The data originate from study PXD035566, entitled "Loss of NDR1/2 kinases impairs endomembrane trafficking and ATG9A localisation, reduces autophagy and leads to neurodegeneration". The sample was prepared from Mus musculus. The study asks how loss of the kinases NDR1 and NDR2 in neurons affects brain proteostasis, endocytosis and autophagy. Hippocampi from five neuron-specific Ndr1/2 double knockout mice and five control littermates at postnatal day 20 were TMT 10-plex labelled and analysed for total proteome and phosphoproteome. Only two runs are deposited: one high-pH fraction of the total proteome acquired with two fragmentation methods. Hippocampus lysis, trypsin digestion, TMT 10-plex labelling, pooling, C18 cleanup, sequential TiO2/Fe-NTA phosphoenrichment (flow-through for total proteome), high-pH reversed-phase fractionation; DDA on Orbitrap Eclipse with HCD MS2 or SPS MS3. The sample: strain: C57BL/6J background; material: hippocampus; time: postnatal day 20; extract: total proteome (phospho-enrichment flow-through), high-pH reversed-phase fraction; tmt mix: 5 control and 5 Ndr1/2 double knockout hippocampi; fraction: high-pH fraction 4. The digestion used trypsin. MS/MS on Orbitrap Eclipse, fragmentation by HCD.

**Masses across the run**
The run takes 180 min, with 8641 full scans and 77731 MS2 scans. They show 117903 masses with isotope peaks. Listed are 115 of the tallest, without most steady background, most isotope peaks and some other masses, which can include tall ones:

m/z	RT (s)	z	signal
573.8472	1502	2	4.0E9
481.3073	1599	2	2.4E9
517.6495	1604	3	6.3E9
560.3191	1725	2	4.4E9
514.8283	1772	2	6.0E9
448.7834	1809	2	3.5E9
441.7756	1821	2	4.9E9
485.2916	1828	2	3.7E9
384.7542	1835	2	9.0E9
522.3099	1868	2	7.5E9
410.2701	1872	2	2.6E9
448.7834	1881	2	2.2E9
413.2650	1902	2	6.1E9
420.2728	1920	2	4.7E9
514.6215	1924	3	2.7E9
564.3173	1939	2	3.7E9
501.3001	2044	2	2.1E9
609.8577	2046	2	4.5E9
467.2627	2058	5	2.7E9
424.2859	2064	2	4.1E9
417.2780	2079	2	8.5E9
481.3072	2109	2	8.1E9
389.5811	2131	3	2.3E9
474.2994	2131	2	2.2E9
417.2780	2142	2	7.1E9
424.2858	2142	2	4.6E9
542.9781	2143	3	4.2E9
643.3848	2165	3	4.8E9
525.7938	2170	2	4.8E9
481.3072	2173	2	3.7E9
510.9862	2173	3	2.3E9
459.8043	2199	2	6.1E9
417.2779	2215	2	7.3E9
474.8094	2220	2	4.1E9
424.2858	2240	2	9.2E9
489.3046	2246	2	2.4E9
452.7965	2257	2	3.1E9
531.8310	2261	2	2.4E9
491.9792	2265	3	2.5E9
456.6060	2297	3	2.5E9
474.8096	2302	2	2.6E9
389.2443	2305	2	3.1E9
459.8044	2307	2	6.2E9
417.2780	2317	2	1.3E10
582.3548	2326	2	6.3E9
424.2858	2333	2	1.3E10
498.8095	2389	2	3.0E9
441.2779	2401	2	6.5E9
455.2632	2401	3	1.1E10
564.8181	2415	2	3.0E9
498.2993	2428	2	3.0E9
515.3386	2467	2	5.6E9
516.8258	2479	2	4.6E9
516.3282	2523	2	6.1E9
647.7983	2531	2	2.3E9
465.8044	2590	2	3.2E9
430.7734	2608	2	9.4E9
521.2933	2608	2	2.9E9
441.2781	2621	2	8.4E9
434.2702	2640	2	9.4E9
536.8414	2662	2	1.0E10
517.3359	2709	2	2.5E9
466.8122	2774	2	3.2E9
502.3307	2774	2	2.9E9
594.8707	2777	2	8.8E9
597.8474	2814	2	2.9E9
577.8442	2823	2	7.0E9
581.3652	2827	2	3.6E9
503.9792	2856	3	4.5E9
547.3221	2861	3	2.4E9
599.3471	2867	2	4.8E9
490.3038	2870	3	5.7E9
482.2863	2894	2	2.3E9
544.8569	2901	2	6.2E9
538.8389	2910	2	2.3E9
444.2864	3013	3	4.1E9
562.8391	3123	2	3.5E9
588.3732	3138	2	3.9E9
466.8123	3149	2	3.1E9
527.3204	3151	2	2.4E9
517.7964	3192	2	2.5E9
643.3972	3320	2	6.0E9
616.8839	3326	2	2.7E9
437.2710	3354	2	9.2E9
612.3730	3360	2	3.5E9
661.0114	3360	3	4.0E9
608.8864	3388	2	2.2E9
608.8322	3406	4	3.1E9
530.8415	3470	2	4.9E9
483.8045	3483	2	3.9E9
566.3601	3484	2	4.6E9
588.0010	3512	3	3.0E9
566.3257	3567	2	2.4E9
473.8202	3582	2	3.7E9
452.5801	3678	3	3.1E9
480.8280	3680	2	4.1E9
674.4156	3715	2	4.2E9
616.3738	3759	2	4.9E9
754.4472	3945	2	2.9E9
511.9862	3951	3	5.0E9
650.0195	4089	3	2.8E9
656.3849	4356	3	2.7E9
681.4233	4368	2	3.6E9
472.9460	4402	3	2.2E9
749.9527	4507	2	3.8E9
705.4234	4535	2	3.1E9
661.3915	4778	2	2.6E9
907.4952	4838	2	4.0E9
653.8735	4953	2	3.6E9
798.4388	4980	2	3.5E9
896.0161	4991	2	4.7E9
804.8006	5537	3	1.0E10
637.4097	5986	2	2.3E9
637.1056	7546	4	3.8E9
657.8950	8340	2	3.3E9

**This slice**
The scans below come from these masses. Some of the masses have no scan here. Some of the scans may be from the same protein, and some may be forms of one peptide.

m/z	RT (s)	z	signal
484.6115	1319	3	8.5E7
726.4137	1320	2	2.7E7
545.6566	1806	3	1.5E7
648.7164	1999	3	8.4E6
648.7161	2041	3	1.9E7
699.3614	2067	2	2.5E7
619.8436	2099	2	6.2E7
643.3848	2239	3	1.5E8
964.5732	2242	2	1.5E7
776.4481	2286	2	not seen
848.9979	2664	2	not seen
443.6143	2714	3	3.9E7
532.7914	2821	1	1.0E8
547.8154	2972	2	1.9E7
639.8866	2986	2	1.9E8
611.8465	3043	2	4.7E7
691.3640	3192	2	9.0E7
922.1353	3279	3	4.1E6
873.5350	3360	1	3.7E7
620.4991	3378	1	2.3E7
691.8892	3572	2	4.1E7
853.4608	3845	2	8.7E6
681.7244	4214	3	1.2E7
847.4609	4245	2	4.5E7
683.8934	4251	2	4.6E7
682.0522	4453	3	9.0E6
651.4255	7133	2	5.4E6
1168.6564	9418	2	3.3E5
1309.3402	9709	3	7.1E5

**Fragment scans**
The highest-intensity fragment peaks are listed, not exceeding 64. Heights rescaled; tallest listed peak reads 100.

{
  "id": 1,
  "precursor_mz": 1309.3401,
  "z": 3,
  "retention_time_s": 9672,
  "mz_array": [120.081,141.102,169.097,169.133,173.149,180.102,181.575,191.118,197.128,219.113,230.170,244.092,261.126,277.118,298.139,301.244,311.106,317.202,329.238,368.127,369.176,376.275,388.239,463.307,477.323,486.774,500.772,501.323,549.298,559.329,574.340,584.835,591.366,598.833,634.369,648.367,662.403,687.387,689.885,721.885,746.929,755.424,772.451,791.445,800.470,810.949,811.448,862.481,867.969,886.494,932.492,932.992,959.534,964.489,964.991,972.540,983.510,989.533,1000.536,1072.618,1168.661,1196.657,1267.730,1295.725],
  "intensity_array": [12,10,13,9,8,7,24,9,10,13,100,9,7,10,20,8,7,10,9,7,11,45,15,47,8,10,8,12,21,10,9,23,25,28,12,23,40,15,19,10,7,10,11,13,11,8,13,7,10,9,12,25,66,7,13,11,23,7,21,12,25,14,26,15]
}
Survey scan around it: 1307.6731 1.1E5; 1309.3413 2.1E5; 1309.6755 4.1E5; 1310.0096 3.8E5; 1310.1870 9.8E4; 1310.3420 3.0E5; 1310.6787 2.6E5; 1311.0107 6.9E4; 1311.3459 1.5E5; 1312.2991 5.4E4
Labelled peaks:
376.275,y1
463.307,y2
591.366,y3
662.403,y4
791.445,y5
862.481,y6
959.534,y7
1072.618,y8
317.202,b1
388.239,b2
501.323,b3
772.451,b5
886.494,b6
1000.536,b7
500.772,b7^2
549.298,b8^2
1196.657,b9
598.833,b9^2
1295.725,b10
648.367,b10^2
721.885,b11^2
964.489,b15^2
574.340,y3-17
755.424,b5-17
983.510,b7-17
972.540,a7
1168.661,a9
1267.730,a10
141.102,internal PA-28
169.097,internal PA
169.133,internal PV-28
191.118,internal AF-28
197.128,internal PV
219.113,internal AF
244.092,internal EN
261.126,internal M[Oxidation]L
277.118,internal FE
298.139,internal PAE
311.106,internal M[Oxidation]Y
368.127,internal M[Oxidation]YG
369.176,internal PAEA
120.081,imm(F)
230.170,tag ion
964.991,b15^2 M+1
Top hit: [TMT6plex]-SAIRDNNPVVM[Oxidation]LENELM[Oxidation]YGVAFELPAEAQSK[TMT6plex]
ID confidence: almost certain, 99%

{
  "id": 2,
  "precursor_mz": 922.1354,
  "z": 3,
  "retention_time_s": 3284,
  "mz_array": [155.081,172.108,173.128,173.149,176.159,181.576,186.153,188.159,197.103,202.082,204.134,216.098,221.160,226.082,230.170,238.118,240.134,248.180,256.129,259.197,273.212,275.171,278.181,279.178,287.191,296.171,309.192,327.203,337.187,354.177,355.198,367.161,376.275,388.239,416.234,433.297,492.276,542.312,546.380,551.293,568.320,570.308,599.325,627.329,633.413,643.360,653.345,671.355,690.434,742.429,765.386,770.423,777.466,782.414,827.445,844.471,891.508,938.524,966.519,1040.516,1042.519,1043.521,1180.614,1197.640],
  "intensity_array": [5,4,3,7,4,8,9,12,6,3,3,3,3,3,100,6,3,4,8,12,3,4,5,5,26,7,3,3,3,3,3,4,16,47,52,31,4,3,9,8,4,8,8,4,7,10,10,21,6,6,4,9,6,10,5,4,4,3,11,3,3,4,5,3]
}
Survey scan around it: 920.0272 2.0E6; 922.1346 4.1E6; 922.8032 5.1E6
Labelled peaks:
376.275,y1
433.297,y2
546.380,y3
633.413,y4
690.434,y5
777.466,y6
891.508,y7
287.191,b1
416.234,b2
570.308,b4
671.355,b5
770.423,b6
827.445,b7
492.276,b8^2
1197.640,b10
599.325,b10^2
765.386,b13^2
653.345,b5-18
966.519,b8-17
1180.614,b10-17
259.197,a1
388.239,a2
542.312,a4
643.360,a5
742.429,a6
155.081,internal PG
202.082,internal NS
216.098,internal ASG
238.118,internal PGT-18
256.129,internal PGT
355.198,internal PGTV
568.320,internal PGTVGR
230.170,tag ion
Top hit: [TMT6plex]-GEPGTVGRVDC[Carbamidomethyl]TASGAENSGSLGK[TMT6plex]
ID confidence: almost certain, 99%

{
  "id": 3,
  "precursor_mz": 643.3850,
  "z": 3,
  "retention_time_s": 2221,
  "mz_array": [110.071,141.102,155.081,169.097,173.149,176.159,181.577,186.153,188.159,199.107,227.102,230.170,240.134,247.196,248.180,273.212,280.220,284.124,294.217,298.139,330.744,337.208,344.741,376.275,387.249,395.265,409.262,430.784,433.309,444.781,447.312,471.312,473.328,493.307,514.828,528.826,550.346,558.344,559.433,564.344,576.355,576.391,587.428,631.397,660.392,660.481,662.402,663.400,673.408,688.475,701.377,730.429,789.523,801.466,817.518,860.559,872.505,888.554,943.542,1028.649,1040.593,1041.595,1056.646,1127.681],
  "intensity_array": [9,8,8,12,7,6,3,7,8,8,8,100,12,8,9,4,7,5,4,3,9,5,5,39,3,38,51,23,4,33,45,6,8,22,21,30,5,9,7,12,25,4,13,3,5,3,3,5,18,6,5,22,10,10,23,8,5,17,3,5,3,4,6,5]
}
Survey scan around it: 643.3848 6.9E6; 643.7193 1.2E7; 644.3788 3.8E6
Labelled peaks:
376.275,y1
447.312,y2
576.355,y3
673.408,y4
337.208,y4^2
730.429,y5
801.466,y6
872.505,y7
943.542,y8
1040.593,y9
587.428,b1
294.217,b1^2
688.475,b2
344.741,b2^2
817.518,b3
409.262,b3^2
888.554,b4
444.781,b4^2
493.307,b5^2
1056.646,b6
528.826,b6^2
1127.681,b7
564.344,b7^2
558.344,y3-18
559.433,a1
660.481,a2
789.523,a3
860.559,a4
1028.649,a6
141.102,internal AP-28
155.081,internal GP
169.097,internal AP
199.107,internal PE-28
227.102,internal PE
240.134,internal APA
284.124,internal GPE
298.139,internal EAP
230.170,tag ion
1041.595,y9 M+1
Top hit: [TMT6plex]-K[TMT6plex]TEAPAAAGPEAK[TMT6plex]
ID confidence: almost certain, 99%

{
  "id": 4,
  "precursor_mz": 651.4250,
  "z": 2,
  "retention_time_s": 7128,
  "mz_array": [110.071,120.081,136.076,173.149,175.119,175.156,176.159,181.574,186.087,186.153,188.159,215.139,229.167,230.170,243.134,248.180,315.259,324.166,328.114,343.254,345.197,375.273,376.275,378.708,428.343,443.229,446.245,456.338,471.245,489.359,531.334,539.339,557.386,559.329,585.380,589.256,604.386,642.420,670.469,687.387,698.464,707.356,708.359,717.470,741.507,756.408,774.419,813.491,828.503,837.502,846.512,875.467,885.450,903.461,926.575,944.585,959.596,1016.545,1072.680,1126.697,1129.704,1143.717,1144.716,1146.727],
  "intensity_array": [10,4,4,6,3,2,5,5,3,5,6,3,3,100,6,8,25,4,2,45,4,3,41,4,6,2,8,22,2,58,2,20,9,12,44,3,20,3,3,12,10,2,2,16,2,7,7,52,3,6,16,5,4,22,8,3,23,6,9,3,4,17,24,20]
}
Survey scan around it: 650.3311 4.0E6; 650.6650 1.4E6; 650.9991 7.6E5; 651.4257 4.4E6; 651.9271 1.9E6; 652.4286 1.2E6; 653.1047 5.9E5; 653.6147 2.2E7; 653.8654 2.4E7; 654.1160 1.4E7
Labelled peaks:
376.275,y1
489.359,y2
604.386,y3
717.470,y4
846.512,y5
959.596,y6
343.254,b1
456.338,b2
585.380,b3
698.464,b4
813.491,b5
926.575,b6
828.503,y5-18
315.259,a1
428.343,a2
557.386,a3
670.469,a4
642.420,parent-18^2
215.139,internal LE-28
243.134,internal LE
471.245,internal LEID
230.170,tag ion
Top hit: [TMT6plex]-LLEIDLK[TMT6plex]
ID confidence: almost certain, 99%

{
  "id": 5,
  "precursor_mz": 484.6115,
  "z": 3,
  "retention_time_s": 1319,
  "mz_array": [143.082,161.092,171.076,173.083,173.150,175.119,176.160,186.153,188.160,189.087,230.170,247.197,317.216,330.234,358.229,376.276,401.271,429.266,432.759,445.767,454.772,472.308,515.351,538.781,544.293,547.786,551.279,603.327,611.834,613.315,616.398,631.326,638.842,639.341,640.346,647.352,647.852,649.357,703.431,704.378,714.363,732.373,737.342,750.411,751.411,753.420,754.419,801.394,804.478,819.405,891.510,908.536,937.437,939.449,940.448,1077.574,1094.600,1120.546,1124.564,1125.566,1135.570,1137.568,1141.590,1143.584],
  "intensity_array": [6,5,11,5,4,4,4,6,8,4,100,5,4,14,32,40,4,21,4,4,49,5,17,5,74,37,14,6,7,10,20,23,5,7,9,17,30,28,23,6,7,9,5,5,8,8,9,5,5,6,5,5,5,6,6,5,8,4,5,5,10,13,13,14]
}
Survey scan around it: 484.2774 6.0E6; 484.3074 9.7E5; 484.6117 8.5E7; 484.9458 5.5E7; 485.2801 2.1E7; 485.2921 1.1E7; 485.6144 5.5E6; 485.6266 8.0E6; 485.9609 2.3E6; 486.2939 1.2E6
Labelled peaks:
376.276,y1
317.216,y3^2
908.536,y6
454.772,y6^2
1094.600,y8
358.229,b1
429.266,b2
544.293,b3
631.326,b4
732.373,b5
819.405,b6
538.781,b8^2
515.351,y2-17
616.398,y3-17
703.431,y4-17
804.478,y5-17
891.510,y6-17
445.767,y6-18^2
1077.574,y8-17
613.315,b4-18
714.363,b5-18
801.394,b6-18
330.234,a1
401.271,a2
603.327,a4
704.378,a5
161.092,internal ST-28
171.076,internal ST-18
189.087,internal ST
230.170,tag ion
Top hit: [TMT6plex]-QADSTSTRK[TMT6plex]
ID confidence: almost certain, 99%

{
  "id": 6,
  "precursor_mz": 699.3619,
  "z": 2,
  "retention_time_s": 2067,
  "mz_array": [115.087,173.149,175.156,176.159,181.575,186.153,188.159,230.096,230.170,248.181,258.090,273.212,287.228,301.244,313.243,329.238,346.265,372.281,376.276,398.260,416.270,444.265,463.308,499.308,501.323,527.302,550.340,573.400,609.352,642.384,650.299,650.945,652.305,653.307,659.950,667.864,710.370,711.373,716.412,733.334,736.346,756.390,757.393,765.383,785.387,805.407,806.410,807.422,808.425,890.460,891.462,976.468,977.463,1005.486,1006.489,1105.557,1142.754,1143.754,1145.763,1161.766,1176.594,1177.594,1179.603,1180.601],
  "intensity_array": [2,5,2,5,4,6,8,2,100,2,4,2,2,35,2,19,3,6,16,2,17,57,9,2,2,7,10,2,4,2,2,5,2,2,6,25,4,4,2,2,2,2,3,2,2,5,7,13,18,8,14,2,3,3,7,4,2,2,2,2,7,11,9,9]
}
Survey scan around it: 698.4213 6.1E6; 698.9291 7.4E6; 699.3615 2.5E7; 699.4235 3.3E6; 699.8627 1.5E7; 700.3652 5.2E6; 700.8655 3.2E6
Labelled peaks:
376.276,y1
463.308,y2
550.340,y3
710.370,y4
807.422,y5
329.238,b1
444.265,b2
890.460,y6-64
1005.486,y7-64
527.302,b3-64
301.244,a1
416.270,a2
230.170,tag ion
Top hit: [TMT6plex]-VDM[Oxidation]PC[Carbamidomethyl]SSK[TMT6plex]
ID confidence: almost certain, 99%

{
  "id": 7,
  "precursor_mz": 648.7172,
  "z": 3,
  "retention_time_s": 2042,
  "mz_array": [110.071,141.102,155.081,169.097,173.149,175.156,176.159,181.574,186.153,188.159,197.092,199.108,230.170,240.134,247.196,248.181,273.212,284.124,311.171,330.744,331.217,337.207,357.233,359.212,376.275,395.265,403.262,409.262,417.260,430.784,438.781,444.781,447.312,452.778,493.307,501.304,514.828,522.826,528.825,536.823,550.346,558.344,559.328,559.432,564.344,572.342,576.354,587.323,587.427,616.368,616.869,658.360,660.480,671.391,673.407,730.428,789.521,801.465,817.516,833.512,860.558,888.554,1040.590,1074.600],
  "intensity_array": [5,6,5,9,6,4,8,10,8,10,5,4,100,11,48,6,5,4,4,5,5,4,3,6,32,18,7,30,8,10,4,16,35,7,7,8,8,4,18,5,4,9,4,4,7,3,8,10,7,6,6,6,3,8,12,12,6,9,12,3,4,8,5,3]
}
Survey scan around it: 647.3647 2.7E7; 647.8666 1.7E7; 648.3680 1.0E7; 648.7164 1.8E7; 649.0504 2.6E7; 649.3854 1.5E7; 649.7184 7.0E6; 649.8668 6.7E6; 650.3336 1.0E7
Relative to scan 3, the neutral mass is about 16.00 Da heavier. Recurring here: that scan's b4^2, y1, y2, y3, y4, y4^2, y5 and y6. Shifted by that mass, divided by the ion's charge: scan 3's b5^2 to 501.304, b6^2 to 536.823, b7^2 to 572.342.
Labelled peaks:
376.275,y1
447.312,y2
576.354,y3
673.407,y4
337.207,y4^2
730.428,y5
801.465,y6
587.427,b1
817.516,b3
409.262,b3^2
888.554,b4
444.781,b4^2
501.304,b5^2
536.823,b6^2
572.342,b7^2
558.344,y3-18
559.328,y3-17
559.432,a1
660.480,a2
789.521,a3
860.558,a4
284.124,internal GPE
230.170,tag ion
Top hit: [TMT6plex]-K[TMT6plex]TEAP[Oxidation]AAAGPEAK[TMT6plex]
ID confidence: more likely than not, 70%

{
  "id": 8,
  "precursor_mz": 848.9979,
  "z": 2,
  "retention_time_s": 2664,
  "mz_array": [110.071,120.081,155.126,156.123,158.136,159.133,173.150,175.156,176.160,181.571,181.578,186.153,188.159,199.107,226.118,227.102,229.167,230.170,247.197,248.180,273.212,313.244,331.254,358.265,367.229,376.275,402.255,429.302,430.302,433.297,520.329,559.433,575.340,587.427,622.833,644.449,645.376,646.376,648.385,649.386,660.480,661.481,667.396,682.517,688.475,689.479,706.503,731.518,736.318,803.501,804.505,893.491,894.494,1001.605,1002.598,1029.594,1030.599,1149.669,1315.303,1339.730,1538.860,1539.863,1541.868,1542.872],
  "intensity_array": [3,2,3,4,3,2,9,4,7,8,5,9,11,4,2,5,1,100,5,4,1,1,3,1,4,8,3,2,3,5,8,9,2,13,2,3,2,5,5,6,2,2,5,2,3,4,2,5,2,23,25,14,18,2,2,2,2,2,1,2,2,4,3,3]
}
Labelled peaks:
376.275,y1
433.297,y2
520.329,y3
667.396,y4
893.491,y6
587.427,b1
688.475,b2
803.501,b3
1029.594,b5
358.265,y1-18
649.386,y4-18
559.433,a1
660.480,a2
1001.605,a5
120.081,imm(F)
230.170,tag ion
661.481,a2 M+1
689.479,b2 M+1
804.505,b3 M+1
894.494,y6 M+1
1030.599,b5 M+1
Top hit: [TMT6plex]-K[TMT6plex]TDPEFSGK[TMT6plex] at M+1
ID confidence: almost certain, 99%

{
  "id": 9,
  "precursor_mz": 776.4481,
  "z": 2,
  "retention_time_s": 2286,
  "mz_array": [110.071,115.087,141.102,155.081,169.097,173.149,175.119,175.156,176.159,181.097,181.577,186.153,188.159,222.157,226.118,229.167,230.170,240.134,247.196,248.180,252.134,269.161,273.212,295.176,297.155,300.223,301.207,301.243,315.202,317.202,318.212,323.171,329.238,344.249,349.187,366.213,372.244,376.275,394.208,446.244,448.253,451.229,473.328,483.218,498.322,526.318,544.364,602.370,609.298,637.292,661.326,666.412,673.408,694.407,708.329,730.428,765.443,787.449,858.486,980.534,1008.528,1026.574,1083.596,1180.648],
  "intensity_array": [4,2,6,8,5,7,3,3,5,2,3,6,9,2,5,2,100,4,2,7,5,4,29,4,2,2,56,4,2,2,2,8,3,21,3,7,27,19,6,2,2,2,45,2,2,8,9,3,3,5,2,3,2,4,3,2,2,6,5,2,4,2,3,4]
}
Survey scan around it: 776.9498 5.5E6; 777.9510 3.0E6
Labelled peaks:
376.275,y1
473.328,y2
544.364,y3
673.408,y4
730.428,y5
787.449,y6
858.486,y7
1026.574,y9
1083.596,y10
1180.648,y11
301.207,b1
372.244,b2
526.318,b4
694.407,b6
765.443,b7
1008.528,b10
273.212,a1
344.249,a2
498.322,a4
666.412,a6
980.534,a10
141.102,internal AP-28
155.081,internal PG
169.097,internal AP
226.118,internal APG
240.134,internal PAA
252.134,internal PGP
297.155,internal GPAA
323.171,internal APGP
394.208,internal PGPAA
451.229,internal PGPAAG
483.218,internal PAAGGE
230.170,tag ion
Top hit: [TMT6plex]-AAPGPAAGGEAPK[TMT6plex]
ID confidence: almost certain, 99%

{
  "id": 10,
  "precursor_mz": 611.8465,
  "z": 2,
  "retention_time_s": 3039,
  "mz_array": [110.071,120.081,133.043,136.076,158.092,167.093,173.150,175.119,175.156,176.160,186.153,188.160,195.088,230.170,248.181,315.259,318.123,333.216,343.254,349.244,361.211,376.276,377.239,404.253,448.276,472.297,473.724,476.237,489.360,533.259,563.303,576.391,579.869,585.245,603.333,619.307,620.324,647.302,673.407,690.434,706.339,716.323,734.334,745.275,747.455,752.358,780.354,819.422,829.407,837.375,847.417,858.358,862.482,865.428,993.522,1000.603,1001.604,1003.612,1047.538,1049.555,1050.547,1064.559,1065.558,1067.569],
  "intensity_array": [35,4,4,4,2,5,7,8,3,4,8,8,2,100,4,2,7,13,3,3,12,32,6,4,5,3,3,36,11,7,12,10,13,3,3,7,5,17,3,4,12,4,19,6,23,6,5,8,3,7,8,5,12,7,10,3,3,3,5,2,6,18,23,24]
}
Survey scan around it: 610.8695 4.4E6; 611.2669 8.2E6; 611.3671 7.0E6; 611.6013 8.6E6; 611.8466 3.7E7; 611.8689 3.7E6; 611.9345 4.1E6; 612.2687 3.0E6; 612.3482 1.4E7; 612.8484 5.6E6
Labelled peaks:
376.276,y1
489.360,y2
576.391,y3
690.434,y4
747.455,y5
862.482,y6
361.211,b1
476.237,b2
533.259,b3
647.302,b4
734.334,b5
847.417,b6
673.407,y4-17
716.323,b5-18
829.407,b6-18
333.216,a1
619.307,a4
706.339,a5
819.422,a6
603.333,parent-17^2
230.170,tag ion
Top hit: [TMT6plex]-MDGNSLK[TMT6plex]
ID confidence: almost certain, 99%

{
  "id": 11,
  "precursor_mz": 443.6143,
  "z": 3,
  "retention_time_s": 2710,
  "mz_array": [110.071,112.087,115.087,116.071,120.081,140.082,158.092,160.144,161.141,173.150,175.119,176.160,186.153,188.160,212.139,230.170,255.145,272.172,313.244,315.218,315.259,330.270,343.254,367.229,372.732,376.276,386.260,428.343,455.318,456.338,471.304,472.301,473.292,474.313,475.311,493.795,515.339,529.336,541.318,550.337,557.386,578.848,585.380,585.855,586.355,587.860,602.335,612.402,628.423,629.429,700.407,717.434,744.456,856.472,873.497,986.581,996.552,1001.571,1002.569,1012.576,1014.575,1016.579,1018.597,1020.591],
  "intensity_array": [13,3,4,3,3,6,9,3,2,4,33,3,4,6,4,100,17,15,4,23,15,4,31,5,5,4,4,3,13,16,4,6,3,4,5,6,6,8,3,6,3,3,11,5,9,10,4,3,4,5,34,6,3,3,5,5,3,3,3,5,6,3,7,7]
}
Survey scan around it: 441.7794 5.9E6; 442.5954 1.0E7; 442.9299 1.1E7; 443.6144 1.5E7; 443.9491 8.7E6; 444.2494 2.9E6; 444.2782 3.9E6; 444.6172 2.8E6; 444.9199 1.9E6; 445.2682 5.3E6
Labelled peaks:
175.119,y1
272.172,y2
629.429,y3
315.218,y3^2
744.456,y4
372.732,y4^2
873.497,y5
986.581,y6
493.795,y6^2
343.254,b1
456.338,b2
585.380,b3
700.407,b4
529.336,b5^2
158.092,y1-17
255.145,y2-17
612.402,y3-17
856.472,y5-17
315.259,a1
428.343,a2
557.386,a3
455.318,internal K[TMT6plex]P
473.292,internal DK[TMT6plex]
602.335,internal EDK[TMT6plex]
112.087,imm(R-17)
230.170,tag ion
Top hit: [TMT6plex]-LIEDK[TMT6plex]PR
ID confidence: almost certain, 99%

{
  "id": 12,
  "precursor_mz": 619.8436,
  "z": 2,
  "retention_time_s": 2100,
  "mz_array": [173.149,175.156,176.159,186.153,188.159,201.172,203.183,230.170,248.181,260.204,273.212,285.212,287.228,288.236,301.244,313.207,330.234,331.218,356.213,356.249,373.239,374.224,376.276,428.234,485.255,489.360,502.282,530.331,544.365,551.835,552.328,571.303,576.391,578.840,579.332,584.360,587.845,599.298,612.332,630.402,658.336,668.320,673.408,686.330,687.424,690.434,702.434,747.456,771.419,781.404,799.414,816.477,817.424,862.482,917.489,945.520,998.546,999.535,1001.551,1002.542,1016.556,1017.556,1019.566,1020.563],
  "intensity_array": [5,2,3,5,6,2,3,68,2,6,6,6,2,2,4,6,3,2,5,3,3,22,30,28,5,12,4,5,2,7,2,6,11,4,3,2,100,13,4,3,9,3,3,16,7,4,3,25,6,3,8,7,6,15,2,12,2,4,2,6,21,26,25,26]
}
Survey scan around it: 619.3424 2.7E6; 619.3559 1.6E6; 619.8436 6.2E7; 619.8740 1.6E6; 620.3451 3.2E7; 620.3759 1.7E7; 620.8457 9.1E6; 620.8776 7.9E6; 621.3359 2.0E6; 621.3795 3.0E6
Compared with scan 10, the neutral mass is about 15.99 Da heavier. Shared peaks include that scan's y1, y2, y3, y4, y5 and y6.
Labelled peaks:
376.276,y1
489.360,y2
576.391,y3
690.434,y4
747.456,y5
862.482,y6
673.408,y4-17
428.234,b2-64
485.255,b3-64
599.298,b4-64
686.330,b5-64
799.414,b6-64
587.845,parent-64^2
230.170,tag ion
Top hit: [TMT6plex]-M[Oxidation]DGNSLK[TMT6plex]
ID confidence: almost certain, 99%

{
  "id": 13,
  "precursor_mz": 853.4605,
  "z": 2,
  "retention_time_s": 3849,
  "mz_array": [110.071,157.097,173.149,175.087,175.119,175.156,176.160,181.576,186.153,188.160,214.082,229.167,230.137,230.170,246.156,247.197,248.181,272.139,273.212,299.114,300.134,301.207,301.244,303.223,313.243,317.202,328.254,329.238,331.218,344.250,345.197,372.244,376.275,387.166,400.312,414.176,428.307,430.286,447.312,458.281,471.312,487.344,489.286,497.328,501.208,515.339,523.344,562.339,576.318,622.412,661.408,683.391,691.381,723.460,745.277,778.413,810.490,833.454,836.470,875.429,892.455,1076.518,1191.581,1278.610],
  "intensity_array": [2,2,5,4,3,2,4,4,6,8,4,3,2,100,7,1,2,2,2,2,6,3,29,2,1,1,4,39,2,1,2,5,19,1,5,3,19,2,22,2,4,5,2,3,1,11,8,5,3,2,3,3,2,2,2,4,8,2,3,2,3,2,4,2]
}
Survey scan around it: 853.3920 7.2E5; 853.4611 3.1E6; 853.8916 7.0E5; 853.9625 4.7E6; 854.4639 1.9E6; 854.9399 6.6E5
Labelled peaks:
376.275,y1
447.312,y2
562.339,y3
691.381,y4
778.413,y5
892.455,y6
1191.581,y8
1278.610,y9
329.238,b1
428.307,b2
515.339,b3
430.286,y2-17
875.429,y6-17
1076.518,y7-18
497.328,b3-18
301.244,a1
400.312,a2
487.344,a3
272.139,internal PW[Oxidation]-28
300.134,internal PW[Oxidation]
387.166,internal SPW[Oxidation]
414.176,internal PW[Oxidation]N
501.208,internal SPW[Oxidation]N
745.277,internal PW[Oxidation]NSED
230.170,tag ion
Top hit: [TMT6plex]-VVSPW[Oxidation]NSEDAK[TMT6plex]
ID confidence: more likely than not, 70%

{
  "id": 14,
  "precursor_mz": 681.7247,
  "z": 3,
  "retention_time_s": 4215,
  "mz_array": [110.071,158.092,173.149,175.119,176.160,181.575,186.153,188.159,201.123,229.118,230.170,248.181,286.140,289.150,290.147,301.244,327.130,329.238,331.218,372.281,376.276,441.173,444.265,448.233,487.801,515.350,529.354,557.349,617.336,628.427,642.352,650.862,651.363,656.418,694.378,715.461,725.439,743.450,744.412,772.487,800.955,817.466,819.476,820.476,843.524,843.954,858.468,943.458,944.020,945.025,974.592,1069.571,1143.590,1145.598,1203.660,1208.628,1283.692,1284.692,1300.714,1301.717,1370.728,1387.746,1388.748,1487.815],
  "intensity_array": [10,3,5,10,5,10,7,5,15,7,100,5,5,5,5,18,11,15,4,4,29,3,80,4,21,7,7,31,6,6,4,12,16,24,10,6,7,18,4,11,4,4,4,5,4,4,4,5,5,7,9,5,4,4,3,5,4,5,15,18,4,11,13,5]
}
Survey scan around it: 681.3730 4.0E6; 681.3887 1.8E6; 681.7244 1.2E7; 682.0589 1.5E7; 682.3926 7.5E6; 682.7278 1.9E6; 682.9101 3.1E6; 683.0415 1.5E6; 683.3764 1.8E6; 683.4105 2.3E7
Labelled peaks:
376.276,y1
974.592,y7
487.801,y7^2
1203.660,y10
1300.714,y11
650.862,y11^2
1387.746,y12
694.378,y12^2
329.238,b1
444.265,b2
557.349,b3
656.418,b4
743.450,b5
1069.571,b9
515.350,y2-17
715.461,y4-17
772.487,y5-17
843.524,y6-17
1283.692,y11-17
642.352,y11-17^2
1370.728,y12-17
725.439,b5-18
301.244,a1
529.354,a3
628.427,a4
201.123,internal SL
229.118,internal DI
327.130,internal PGGD
441.173,internal PGGDN
230.170,tag ion
651.363,y11^2 M+1
1284.692,y11-17 M+1
1301.717,y11 M+1
1388.748,y12 M+1
Top hit: [TMT6plex]-VDIVSPGGDNAGSLRK[TMT6plex]
ID confidence: almost certain, 99%

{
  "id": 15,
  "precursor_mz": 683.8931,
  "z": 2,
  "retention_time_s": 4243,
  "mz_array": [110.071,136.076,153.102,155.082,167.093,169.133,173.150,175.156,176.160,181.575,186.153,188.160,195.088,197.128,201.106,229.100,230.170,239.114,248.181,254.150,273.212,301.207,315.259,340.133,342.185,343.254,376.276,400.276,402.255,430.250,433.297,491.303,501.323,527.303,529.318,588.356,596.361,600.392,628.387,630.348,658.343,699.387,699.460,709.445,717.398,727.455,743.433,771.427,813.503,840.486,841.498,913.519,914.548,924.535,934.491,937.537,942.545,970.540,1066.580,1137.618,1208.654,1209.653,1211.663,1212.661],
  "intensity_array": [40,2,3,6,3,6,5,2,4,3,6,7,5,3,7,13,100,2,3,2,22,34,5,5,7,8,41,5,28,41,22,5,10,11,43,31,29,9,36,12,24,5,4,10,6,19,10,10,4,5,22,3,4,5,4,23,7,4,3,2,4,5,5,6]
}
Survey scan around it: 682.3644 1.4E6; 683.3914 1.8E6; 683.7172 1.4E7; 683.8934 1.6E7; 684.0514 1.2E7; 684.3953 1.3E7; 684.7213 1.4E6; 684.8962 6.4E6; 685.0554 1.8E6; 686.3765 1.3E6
Labelled peaks:
376.276,y1
433.297,y2
596.361,y3
709.445,y4
840.486,y5
937.537,y6
1066.580,y7
301.207,b1
430.250,b2
527.303,b3
658.343,b4
771.427,b5
934.491,b6
273.212,a1
402.255,a2
630.348,a4
743.433,a5
342.185,internal PMI
136.076,imm(Y)
230.170,tag ion
Top hit: [TMT6plex]-AEPMIYGK[TMT6plex]
ID confidence: almost certain, 99%

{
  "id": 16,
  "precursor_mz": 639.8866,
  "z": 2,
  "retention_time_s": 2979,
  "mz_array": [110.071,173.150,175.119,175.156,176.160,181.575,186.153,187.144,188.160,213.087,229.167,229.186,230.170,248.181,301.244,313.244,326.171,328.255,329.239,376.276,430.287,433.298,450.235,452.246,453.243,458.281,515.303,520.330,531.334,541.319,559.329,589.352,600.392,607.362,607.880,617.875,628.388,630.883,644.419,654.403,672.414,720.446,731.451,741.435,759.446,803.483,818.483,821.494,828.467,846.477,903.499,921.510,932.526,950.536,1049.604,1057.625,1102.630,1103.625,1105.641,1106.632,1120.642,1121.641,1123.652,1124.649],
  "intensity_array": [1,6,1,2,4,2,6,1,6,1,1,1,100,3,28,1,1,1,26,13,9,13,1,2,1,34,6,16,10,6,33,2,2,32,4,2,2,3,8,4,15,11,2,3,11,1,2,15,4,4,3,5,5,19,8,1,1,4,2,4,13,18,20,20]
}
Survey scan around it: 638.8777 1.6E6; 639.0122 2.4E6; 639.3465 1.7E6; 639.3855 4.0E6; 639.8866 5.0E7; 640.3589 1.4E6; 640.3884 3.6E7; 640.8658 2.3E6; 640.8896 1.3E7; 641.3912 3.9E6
Labelled peaks:
376.276,y1
433.298,y2
520.330,y3
607.362,y4
720.446,y5
821.494,y6
950.536,y7
329.239,b1
458.281,b2
559.329,b3
672.414,b4
759.446,b5
846.477,b6
903.499,b7
589.352,y4-18
803.483,y6-18
932.526,y7-18
541.319,b3-18
654.403,b4-18
741.435,b5-18
828.467,b6-18
301.244,a1
430.287,a2
531.334,a3
644.419,a4
731.451,a5
818.483,a6
630.883,parent-18^2
230.170,tag ion
Top hit: [TMT6plex]-VETISSGK[TMT6plex]
ID confidence: almost certain, 99%

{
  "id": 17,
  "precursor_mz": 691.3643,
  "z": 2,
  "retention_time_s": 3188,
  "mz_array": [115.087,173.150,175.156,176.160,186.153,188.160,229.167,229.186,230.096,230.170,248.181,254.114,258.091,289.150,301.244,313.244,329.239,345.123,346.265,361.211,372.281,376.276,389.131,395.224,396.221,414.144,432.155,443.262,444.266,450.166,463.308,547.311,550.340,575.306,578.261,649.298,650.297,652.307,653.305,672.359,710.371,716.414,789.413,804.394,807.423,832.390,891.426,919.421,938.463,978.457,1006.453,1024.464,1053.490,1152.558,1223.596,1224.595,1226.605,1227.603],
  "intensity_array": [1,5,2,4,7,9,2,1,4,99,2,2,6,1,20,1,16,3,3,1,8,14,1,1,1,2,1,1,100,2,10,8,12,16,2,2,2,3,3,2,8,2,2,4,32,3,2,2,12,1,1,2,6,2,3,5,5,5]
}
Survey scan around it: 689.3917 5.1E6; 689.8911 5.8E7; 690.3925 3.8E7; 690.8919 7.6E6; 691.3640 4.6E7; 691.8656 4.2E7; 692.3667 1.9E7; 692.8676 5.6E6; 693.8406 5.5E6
Relative to scan 6, this peptide measures about 16.00 Da lighter. Shared peaks include that scan's b1, b2, y1, y2, y3, y4 and y5.
Labelled peaks:
376.276,y1
463.308,y2
550.340,y3
710.371,y4
807.423,y5
938.463,y6
1053.490,y7
329.239,b1
444.266,b2
575.306,b3
672.359,b4
832.390,b5
919.421,b6
1006.453,b7
789.413,y5-18
301.244,a1
547.311,a3
804.394,a5
891.426,a6
978.457,a7
230.096,internal PC[Carbamidomethyl]-28
258.091,internal PC[Carbamidomethyl]
345.123,internal PC[Carbamidomethyl]S
389.131,internal MPC[Carbamidomethyl]
432.155,internal PC[Carbamidomethyl]SS
230.170,tag ion
Top hit: [TMT6plex]-VDMPC[Carbamidomethyl]SSK[TMT6plex]
ID confidence: almost certain, 99%

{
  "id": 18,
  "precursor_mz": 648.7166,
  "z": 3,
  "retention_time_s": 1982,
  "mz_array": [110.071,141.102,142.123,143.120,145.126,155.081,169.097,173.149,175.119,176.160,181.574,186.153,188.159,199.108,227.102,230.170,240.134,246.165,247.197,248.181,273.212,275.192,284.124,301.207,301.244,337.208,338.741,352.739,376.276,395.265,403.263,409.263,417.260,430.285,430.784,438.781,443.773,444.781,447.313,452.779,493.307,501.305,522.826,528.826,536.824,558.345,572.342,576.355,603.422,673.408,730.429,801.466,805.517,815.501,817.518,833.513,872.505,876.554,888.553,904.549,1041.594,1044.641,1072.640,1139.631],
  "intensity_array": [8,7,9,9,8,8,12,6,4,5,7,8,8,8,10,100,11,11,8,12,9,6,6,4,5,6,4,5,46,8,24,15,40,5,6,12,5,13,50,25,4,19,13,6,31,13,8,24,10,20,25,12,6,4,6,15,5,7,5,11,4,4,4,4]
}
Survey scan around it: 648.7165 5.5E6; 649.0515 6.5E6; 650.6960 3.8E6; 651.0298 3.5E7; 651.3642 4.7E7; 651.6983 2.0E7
Labelled peaks: no ion series assigned
Top hit: no reliable match

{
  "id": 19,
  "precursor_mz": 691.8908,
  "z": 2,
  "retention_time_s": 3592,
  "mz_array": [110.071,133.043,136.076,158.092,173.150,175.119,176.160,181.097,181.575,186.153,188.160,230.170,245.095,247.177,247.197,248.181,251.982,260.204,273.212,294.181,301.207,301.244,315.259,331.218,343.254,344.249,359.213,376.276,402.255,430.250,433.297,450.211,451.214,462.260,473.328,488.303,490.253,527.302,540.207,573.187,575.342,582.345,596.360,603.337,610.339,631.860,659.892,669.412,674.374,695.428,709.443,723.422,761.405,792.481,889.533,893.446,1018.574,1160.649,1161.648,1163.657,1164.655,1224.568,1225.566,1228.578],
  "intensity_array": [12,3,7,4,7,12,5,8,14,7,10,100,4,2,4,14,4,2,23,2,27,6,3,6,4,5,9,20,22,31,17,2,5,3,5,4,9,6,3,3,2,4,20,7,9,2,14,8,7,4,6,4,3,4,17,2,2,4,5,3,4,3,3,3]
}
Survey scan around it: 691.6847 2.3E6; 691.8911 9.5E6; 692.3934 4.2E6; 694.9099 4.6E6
Against scan 15, this peptide measures about 16.00 Da heavier. Recurring here: scan 15's b1, b2, b3, y1, y2, y3 and y4.
Labelled peaks:
376.276,y1
433.297,y2
596.360,y3
709.443,y4
301.207,b1
430.250,b2
527.302,b3
792.481,y5-64
889.533,y6-64
1018.574,y7-64
610.339,b4-64
723.422,b5-64
273.212,a1
402.255,a2
659.892,parent-64^2
136.076,imm(Y)
230.170,tag ion
Top hit: [TMT6plex]-AEPM[Oxidation]IYGK[TMT6plex]
ID confidence: almost certain, 99%
Apparently also in the isolation window: [TMT6plex]-EMLASC[Carbamidomethyl]SSLR/2 at m/z 691.85, with y1 175.119, b2 490.253, b3 603.337, b4 674.374, b5 761.405, y8 893.446

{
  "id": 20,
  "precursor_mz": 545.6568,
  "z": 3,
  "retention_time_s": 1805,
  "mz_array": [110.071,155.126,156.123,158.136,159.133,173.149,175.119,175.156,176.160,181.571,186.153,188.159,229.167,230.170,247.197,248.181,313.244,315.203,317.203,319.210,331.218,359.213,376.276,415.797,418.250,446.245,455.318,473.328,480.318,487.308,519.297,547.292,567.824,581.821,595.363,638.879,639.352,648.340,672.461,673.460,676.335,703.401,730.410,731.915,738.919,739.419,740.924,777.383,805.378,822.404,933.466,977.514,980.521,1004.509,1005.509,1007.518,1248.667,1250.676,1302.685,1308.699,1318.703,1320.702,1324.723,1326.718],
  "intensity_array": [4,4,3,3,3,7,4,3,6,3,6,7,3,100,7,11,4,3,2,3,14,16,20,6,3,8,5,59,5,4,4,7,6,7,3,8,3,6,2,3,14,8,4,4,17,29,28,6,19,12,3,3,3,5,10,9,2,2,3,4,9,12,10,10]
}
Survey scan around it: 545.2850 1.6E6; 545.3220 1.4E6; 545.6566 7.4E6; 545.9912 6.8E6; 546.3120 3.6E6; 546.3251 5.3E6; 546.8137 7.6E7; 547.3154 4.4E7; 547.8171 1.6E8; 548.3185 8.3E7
Labelled peaks:
376.276,y1
473.328,y2
415.797,y3^2
480.318,y4^2
595.363,y6^2
638.879,y7^2
359.213,b1
446.245,b2
547.292,b3
676.335,b4
805.378,b5
581.821,b6^2
455.318,y2-18
331.218,a1
418.250,a2
519.297,a3
648.340,a4
777.383,a5
230.170,tag ion
Top hit: [TMT6plex]-ESTEEK[TMT6plex]PK[TMT6plex]
ID confidence: almost certain, 99%

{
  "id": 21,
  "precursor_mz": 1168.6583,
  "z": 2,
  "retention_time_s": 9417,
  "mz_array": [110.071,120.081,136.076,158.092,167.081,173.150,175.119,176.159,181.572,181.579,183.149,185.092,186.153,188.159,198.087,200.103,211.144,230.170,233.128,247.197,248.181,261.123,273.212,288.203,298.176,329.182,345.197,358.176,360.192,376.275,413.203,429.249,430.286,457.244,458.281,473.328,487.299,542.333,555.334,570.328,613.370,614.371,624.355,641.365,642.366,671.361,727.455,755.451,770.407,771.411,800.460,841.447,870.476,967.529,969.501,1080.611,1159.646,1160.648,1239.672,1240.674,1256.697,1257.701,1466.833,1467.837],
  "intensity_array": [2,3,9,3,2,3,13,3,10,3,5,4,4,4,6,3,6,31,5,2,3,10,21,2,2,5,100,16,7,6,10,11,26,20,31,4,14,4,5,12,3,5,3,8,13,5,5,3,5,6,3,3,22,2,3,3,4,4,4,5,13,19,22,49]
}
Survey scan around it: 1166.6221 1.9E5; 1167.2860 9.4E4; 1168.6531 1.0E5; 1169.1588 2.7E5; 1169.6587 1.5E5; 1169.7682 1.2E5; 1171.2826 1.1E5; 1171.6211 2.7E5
Labelled peaks:
175.119,y1
288.203,y2
487.299,y4
800.460,y7
1159.646,y10
1256.697,y11
1466.833,y13
345.197,b1
458.281,b2
555.334,b3
642.366,b4
755.451,b5
870.476,b6
967.529,b7
1080.611,b8
158.092,y1-17
1239.672,y11-17
624.355,b4-18
430.286,a2
614.371,a4
727.455,a5
167.081,internal PS-18
183.149,internal LP-28
185.092,internal PS
200.103,internal AQ
211.144,internal LP
233.128,internal PY-28
261.123,internal PY
298.176,internal LPS
358.176,internal PPY
360.192,internal PYV
413.203,internal PSLD
457.244,internal PPYV
570.328,internal PPYVL
641.365,internal PPYVLA
136.076,imm(Y)
230.170,tag ion
1160.648,y10 M+1
1240.674,y11-17 M+1
1257.701,y11 M+1
Top hit: [TMT6plex]-DLPSLDPLPPYVLAEAQLR
ID confidence: almost certain, 99%

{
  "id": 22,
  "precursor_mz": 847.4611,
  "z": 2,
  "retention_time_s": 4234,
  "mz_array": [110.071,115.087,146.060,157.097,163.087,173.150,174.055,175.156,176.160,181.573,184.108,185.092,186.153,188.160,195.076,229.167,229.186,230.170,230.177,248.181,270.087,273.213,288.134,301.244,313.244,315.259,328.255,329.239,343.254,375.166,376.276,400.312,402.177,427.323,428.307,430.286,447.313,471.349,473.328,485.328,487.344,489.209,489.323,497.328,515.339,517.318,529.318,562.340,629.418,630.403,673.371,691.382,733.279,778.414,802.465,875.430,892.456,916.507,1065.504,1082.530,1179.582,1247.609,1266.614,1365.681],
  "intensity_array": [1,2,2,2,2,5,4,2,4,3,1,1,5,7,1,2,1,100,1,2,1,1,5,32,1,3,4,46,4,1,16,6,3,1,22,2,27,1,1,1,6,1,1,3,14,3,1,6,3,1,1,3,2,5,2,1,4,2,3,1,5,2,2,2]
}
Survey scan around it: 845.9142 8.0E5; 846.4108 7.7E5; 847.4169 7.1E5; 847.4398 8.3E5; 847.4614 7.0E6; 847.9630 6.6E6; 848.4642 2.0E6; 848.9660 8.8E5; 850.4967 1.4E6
Labelled peaks:
376.276,y1
447.313,y2
562.340,y3
691.382,y4
778.414,y5
892.456,y6
1082.530,y7
1179.582,y8
1266.614,y9
1365.681,y10
329.239,b1
428.307,b2
515.339,b3
802.465,b5
916.507,b6
1247.609,b9
430.286,y2-17
673.371,y4-18
875.430,y6-17
1065.504,y7-17
497.328,b3-18
301.244,a1
400.312,a2
487.344,a3
157.097,internal SP-28
185.092,internal SP
288.134,internal PW[Trp->Kynurenin]
375.166,internal SPW[Trp->Kynurenin]
402.177,internal PW[Trp->Kynurenin]N
489.209,internal SPW[Trp->Kynurenin]N
733.279,internal PW[Trp->Kynurenin]NSED
230.170,tag ion
Top hit: [TMT6plex]-VVSPW[Trp->Kynurenin]NSEDAK[TMT6plex]
ID confidence: highly likely, 90%

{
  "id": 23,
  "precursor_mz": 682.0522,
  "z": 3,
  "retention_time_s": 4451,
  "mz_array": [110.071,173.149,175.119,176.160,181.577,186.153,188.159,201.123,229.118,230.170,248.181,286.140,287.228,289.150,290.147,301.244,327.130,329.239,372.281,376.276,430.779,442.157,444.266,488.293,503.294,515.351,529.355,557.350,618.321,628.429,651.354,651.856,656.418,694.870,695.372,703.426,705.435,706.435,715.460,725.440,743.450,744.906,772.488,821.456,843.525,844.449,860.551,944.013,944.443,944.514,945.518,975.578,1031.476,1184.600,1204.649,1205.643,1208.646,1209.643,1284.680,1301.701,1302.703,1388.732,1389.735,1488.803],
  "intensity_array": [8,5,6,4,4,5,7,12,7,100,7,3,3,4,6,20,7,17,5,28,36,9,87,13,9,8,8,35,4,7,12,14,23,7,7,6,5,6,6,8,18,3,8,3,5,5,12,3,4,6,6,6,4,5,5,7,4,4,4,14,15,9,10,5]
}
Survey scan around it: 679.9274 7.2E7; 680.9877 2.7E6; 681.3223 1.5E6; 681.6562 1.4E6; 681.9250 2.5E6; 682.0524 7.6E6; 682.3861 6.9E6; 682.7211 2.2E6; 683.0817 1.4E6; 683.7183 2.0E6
Compared with scan 14, this peptide measures about 0.98 Da heavier. Shared peaks include scan 14's b1, b2, b3, b4, b5 and y1. Shifted by that mass, divided by the ion's charge: scan 14's y7 to 975.578, y7^2 to 488.293, y10 to 1204.649, y11 to 1301.701, y11^2 to 651.354.
Labelled peaks:
376.276,y1
860.551,y6
430.779,y6^2
975.578,y7
488.293,y7^2
1204.649,y10
1301.701,y11
651.354,y11^2
1388.732,y12
694.870,y12^2
329.239,b1
444.266,b2
557.350,b3
656.418,b4
743.450,b5
1184.600,b10
515.351,y2-17
628.429,y3-17
715.460,y4-17
772.488,y5-17
843.525,y6-17
1284.680,y11-17
725.440,b5-18
301.244,a1
529.355,a3
201.123,internal SL
229.118,internal DI
327.130,internal PGGD
442.157,internal PGGDN[Deamidated]
230.170,tag ion
651.856,y11^2 M+1
695.372,y12^2 M+1
1205.643,y10 M+1
1302.703,y11 M+1
1389.735,y12 M+1
Top hit: [TMT6plex]-VDIVSPGGDN[Deamidated]AGSLRK[TMT6plex]
ID confidence: almost certain, 99%

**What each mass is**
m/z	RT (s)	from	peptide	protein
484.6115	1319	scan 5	[TMT6plex]-QADSTSTRK[TMT6plex]	Gprin1
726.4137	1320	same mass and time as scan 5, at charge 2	[TMT6plex]-QADSTSTRK[TMT6plex]	Gprin1
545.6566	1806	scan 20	[TMT6plex]-ESTEEK[TMT6plex]PK[TMT6plex]	Basp1
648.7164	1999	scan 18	unknown	-
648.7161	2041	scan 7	[TMT6plex]-K[TMT6plex]TEAP[Oxidation]AAAGPEAK[TMT6plex] (uncertain)	Basp1, if the peptide is right
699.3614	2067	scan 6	[TMT6plex]-VDM[Oxidation]PC[Carbamidomethyl]SSK[TMT6plex]	Gprin1
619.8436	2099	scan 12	[TMT6plex]-M[Oxidation]DGNSLK[TMT6plex]	Gprin1
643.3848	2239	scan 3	[TMT6plex]-K[TMT6plex]TEAPAAAGPEAK[TMT6plex]	Basp1
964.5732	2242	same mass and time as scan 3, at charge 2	[TMT6plex]-K[TMT6plex]TEAPAAAGPEAK[TMT6plex]	Basp1
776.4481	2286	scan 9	[TMT6plex]-AAPGPAAGGEAPK[TMT6plex]	Basp1
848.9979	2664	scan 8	[TMT6plex]-K[TMT6plex]TDPEFSGK[TMT6plex] at M+1	Gprin1
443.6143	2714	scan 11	[TMT6plex]-LIEDK[TMT6plex]PR	Srsf6
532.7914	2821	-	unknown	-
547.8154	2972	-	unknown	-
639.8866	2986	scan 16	[TMT6plex]-VETISSGK[TMT6plex]	Gprin1
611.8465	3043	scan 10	[TMT6plex]-MDGNSLK[TMT6plex]	Gprin1
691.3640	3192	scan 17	[TMT6plex]-VDMPC[Carbamidomethyl]SSK[TMT6plex]	Gprin1
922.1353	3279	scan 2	[TMT6plex]-GEPGTVGRVDC[Carbamidomethyl]TASGAENSGSLGK[TMT6plex]	Gprin1
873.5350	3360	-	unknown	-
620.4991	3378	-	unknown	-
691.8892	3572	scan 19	[TMT6plex]-AEPM[Oxidation]IYGK[TMT6plex]	Gprin1
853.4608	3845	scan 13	[TMT6plex]-VVSPW[Oxidation]NSEDAK[TMT6plex] (uncertain)	Pdhb, if the peptide is right
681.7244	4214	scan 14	[TMT6plex]-VDIVSPGGDNAGSLRK[TMT6plex]	Gprin1
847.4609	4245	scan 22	[TMT6plex]-VVSPW[Trp->Kynurenin]NSEDAK[TMT6plex]	Pdhb
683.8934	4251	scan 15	[TMT6plex]-AEPMIYGK[TMT6plex]	Gprin1
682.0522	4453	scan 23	[TMT6plex]-VDIVSPGGDN[Deamidated]AGSLRK[TMT6plex]	Gprin1
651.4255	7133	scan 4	[TMT6plex]-LLEIDLK[TMT6plex]	Srsf6
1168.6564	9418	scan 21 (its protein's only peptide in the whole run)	[TMT6plex]-DLPSLDPLPPYVLAEAQLR	Ctu2 (rests on one peptide)
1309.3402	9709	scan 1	[TMT6plex]-SAIRDNNPVVM[Oxidation]LENELM[Oxidation]YGVAFELPAEAQSK[TMT6plex]	Pdhb

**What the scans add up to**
- Scans 1 and 22: 2 peptides of Pyruvate dehydrogenase E1 component subunit beta, mitochondrial (Pdhb, Q9D051). These scans cover residues 174-184 and 189-219 of its 359 residues. Scan 13 may belong here too.
- Scans 2, 5, 6, 8, 10, 12, 14, 15, 16, 17, 19 and 23: 8 peptides of G protein-regulated inducer of neurite outgrowth 1 (Gprin1, Q3UNH4). These scans cover residues 106-121, 138-201 and 246-254 of its 932 residues.
- Scans 3, 9 and 20: 3 peptides of Brain acid soluble protein 1 (Basp1, Q91XV3). These scans cover residues 53-60, 111-123 and 147-159 of its 226 residues. Scan 7 may belong here too.
- Scans 4 and 11: 2 peptides of Serine/arginine-rich splicing factor 6 (Srsf6, Q3TWW8). These scans cover residues 28-34 and 178-184 of its 339 residues.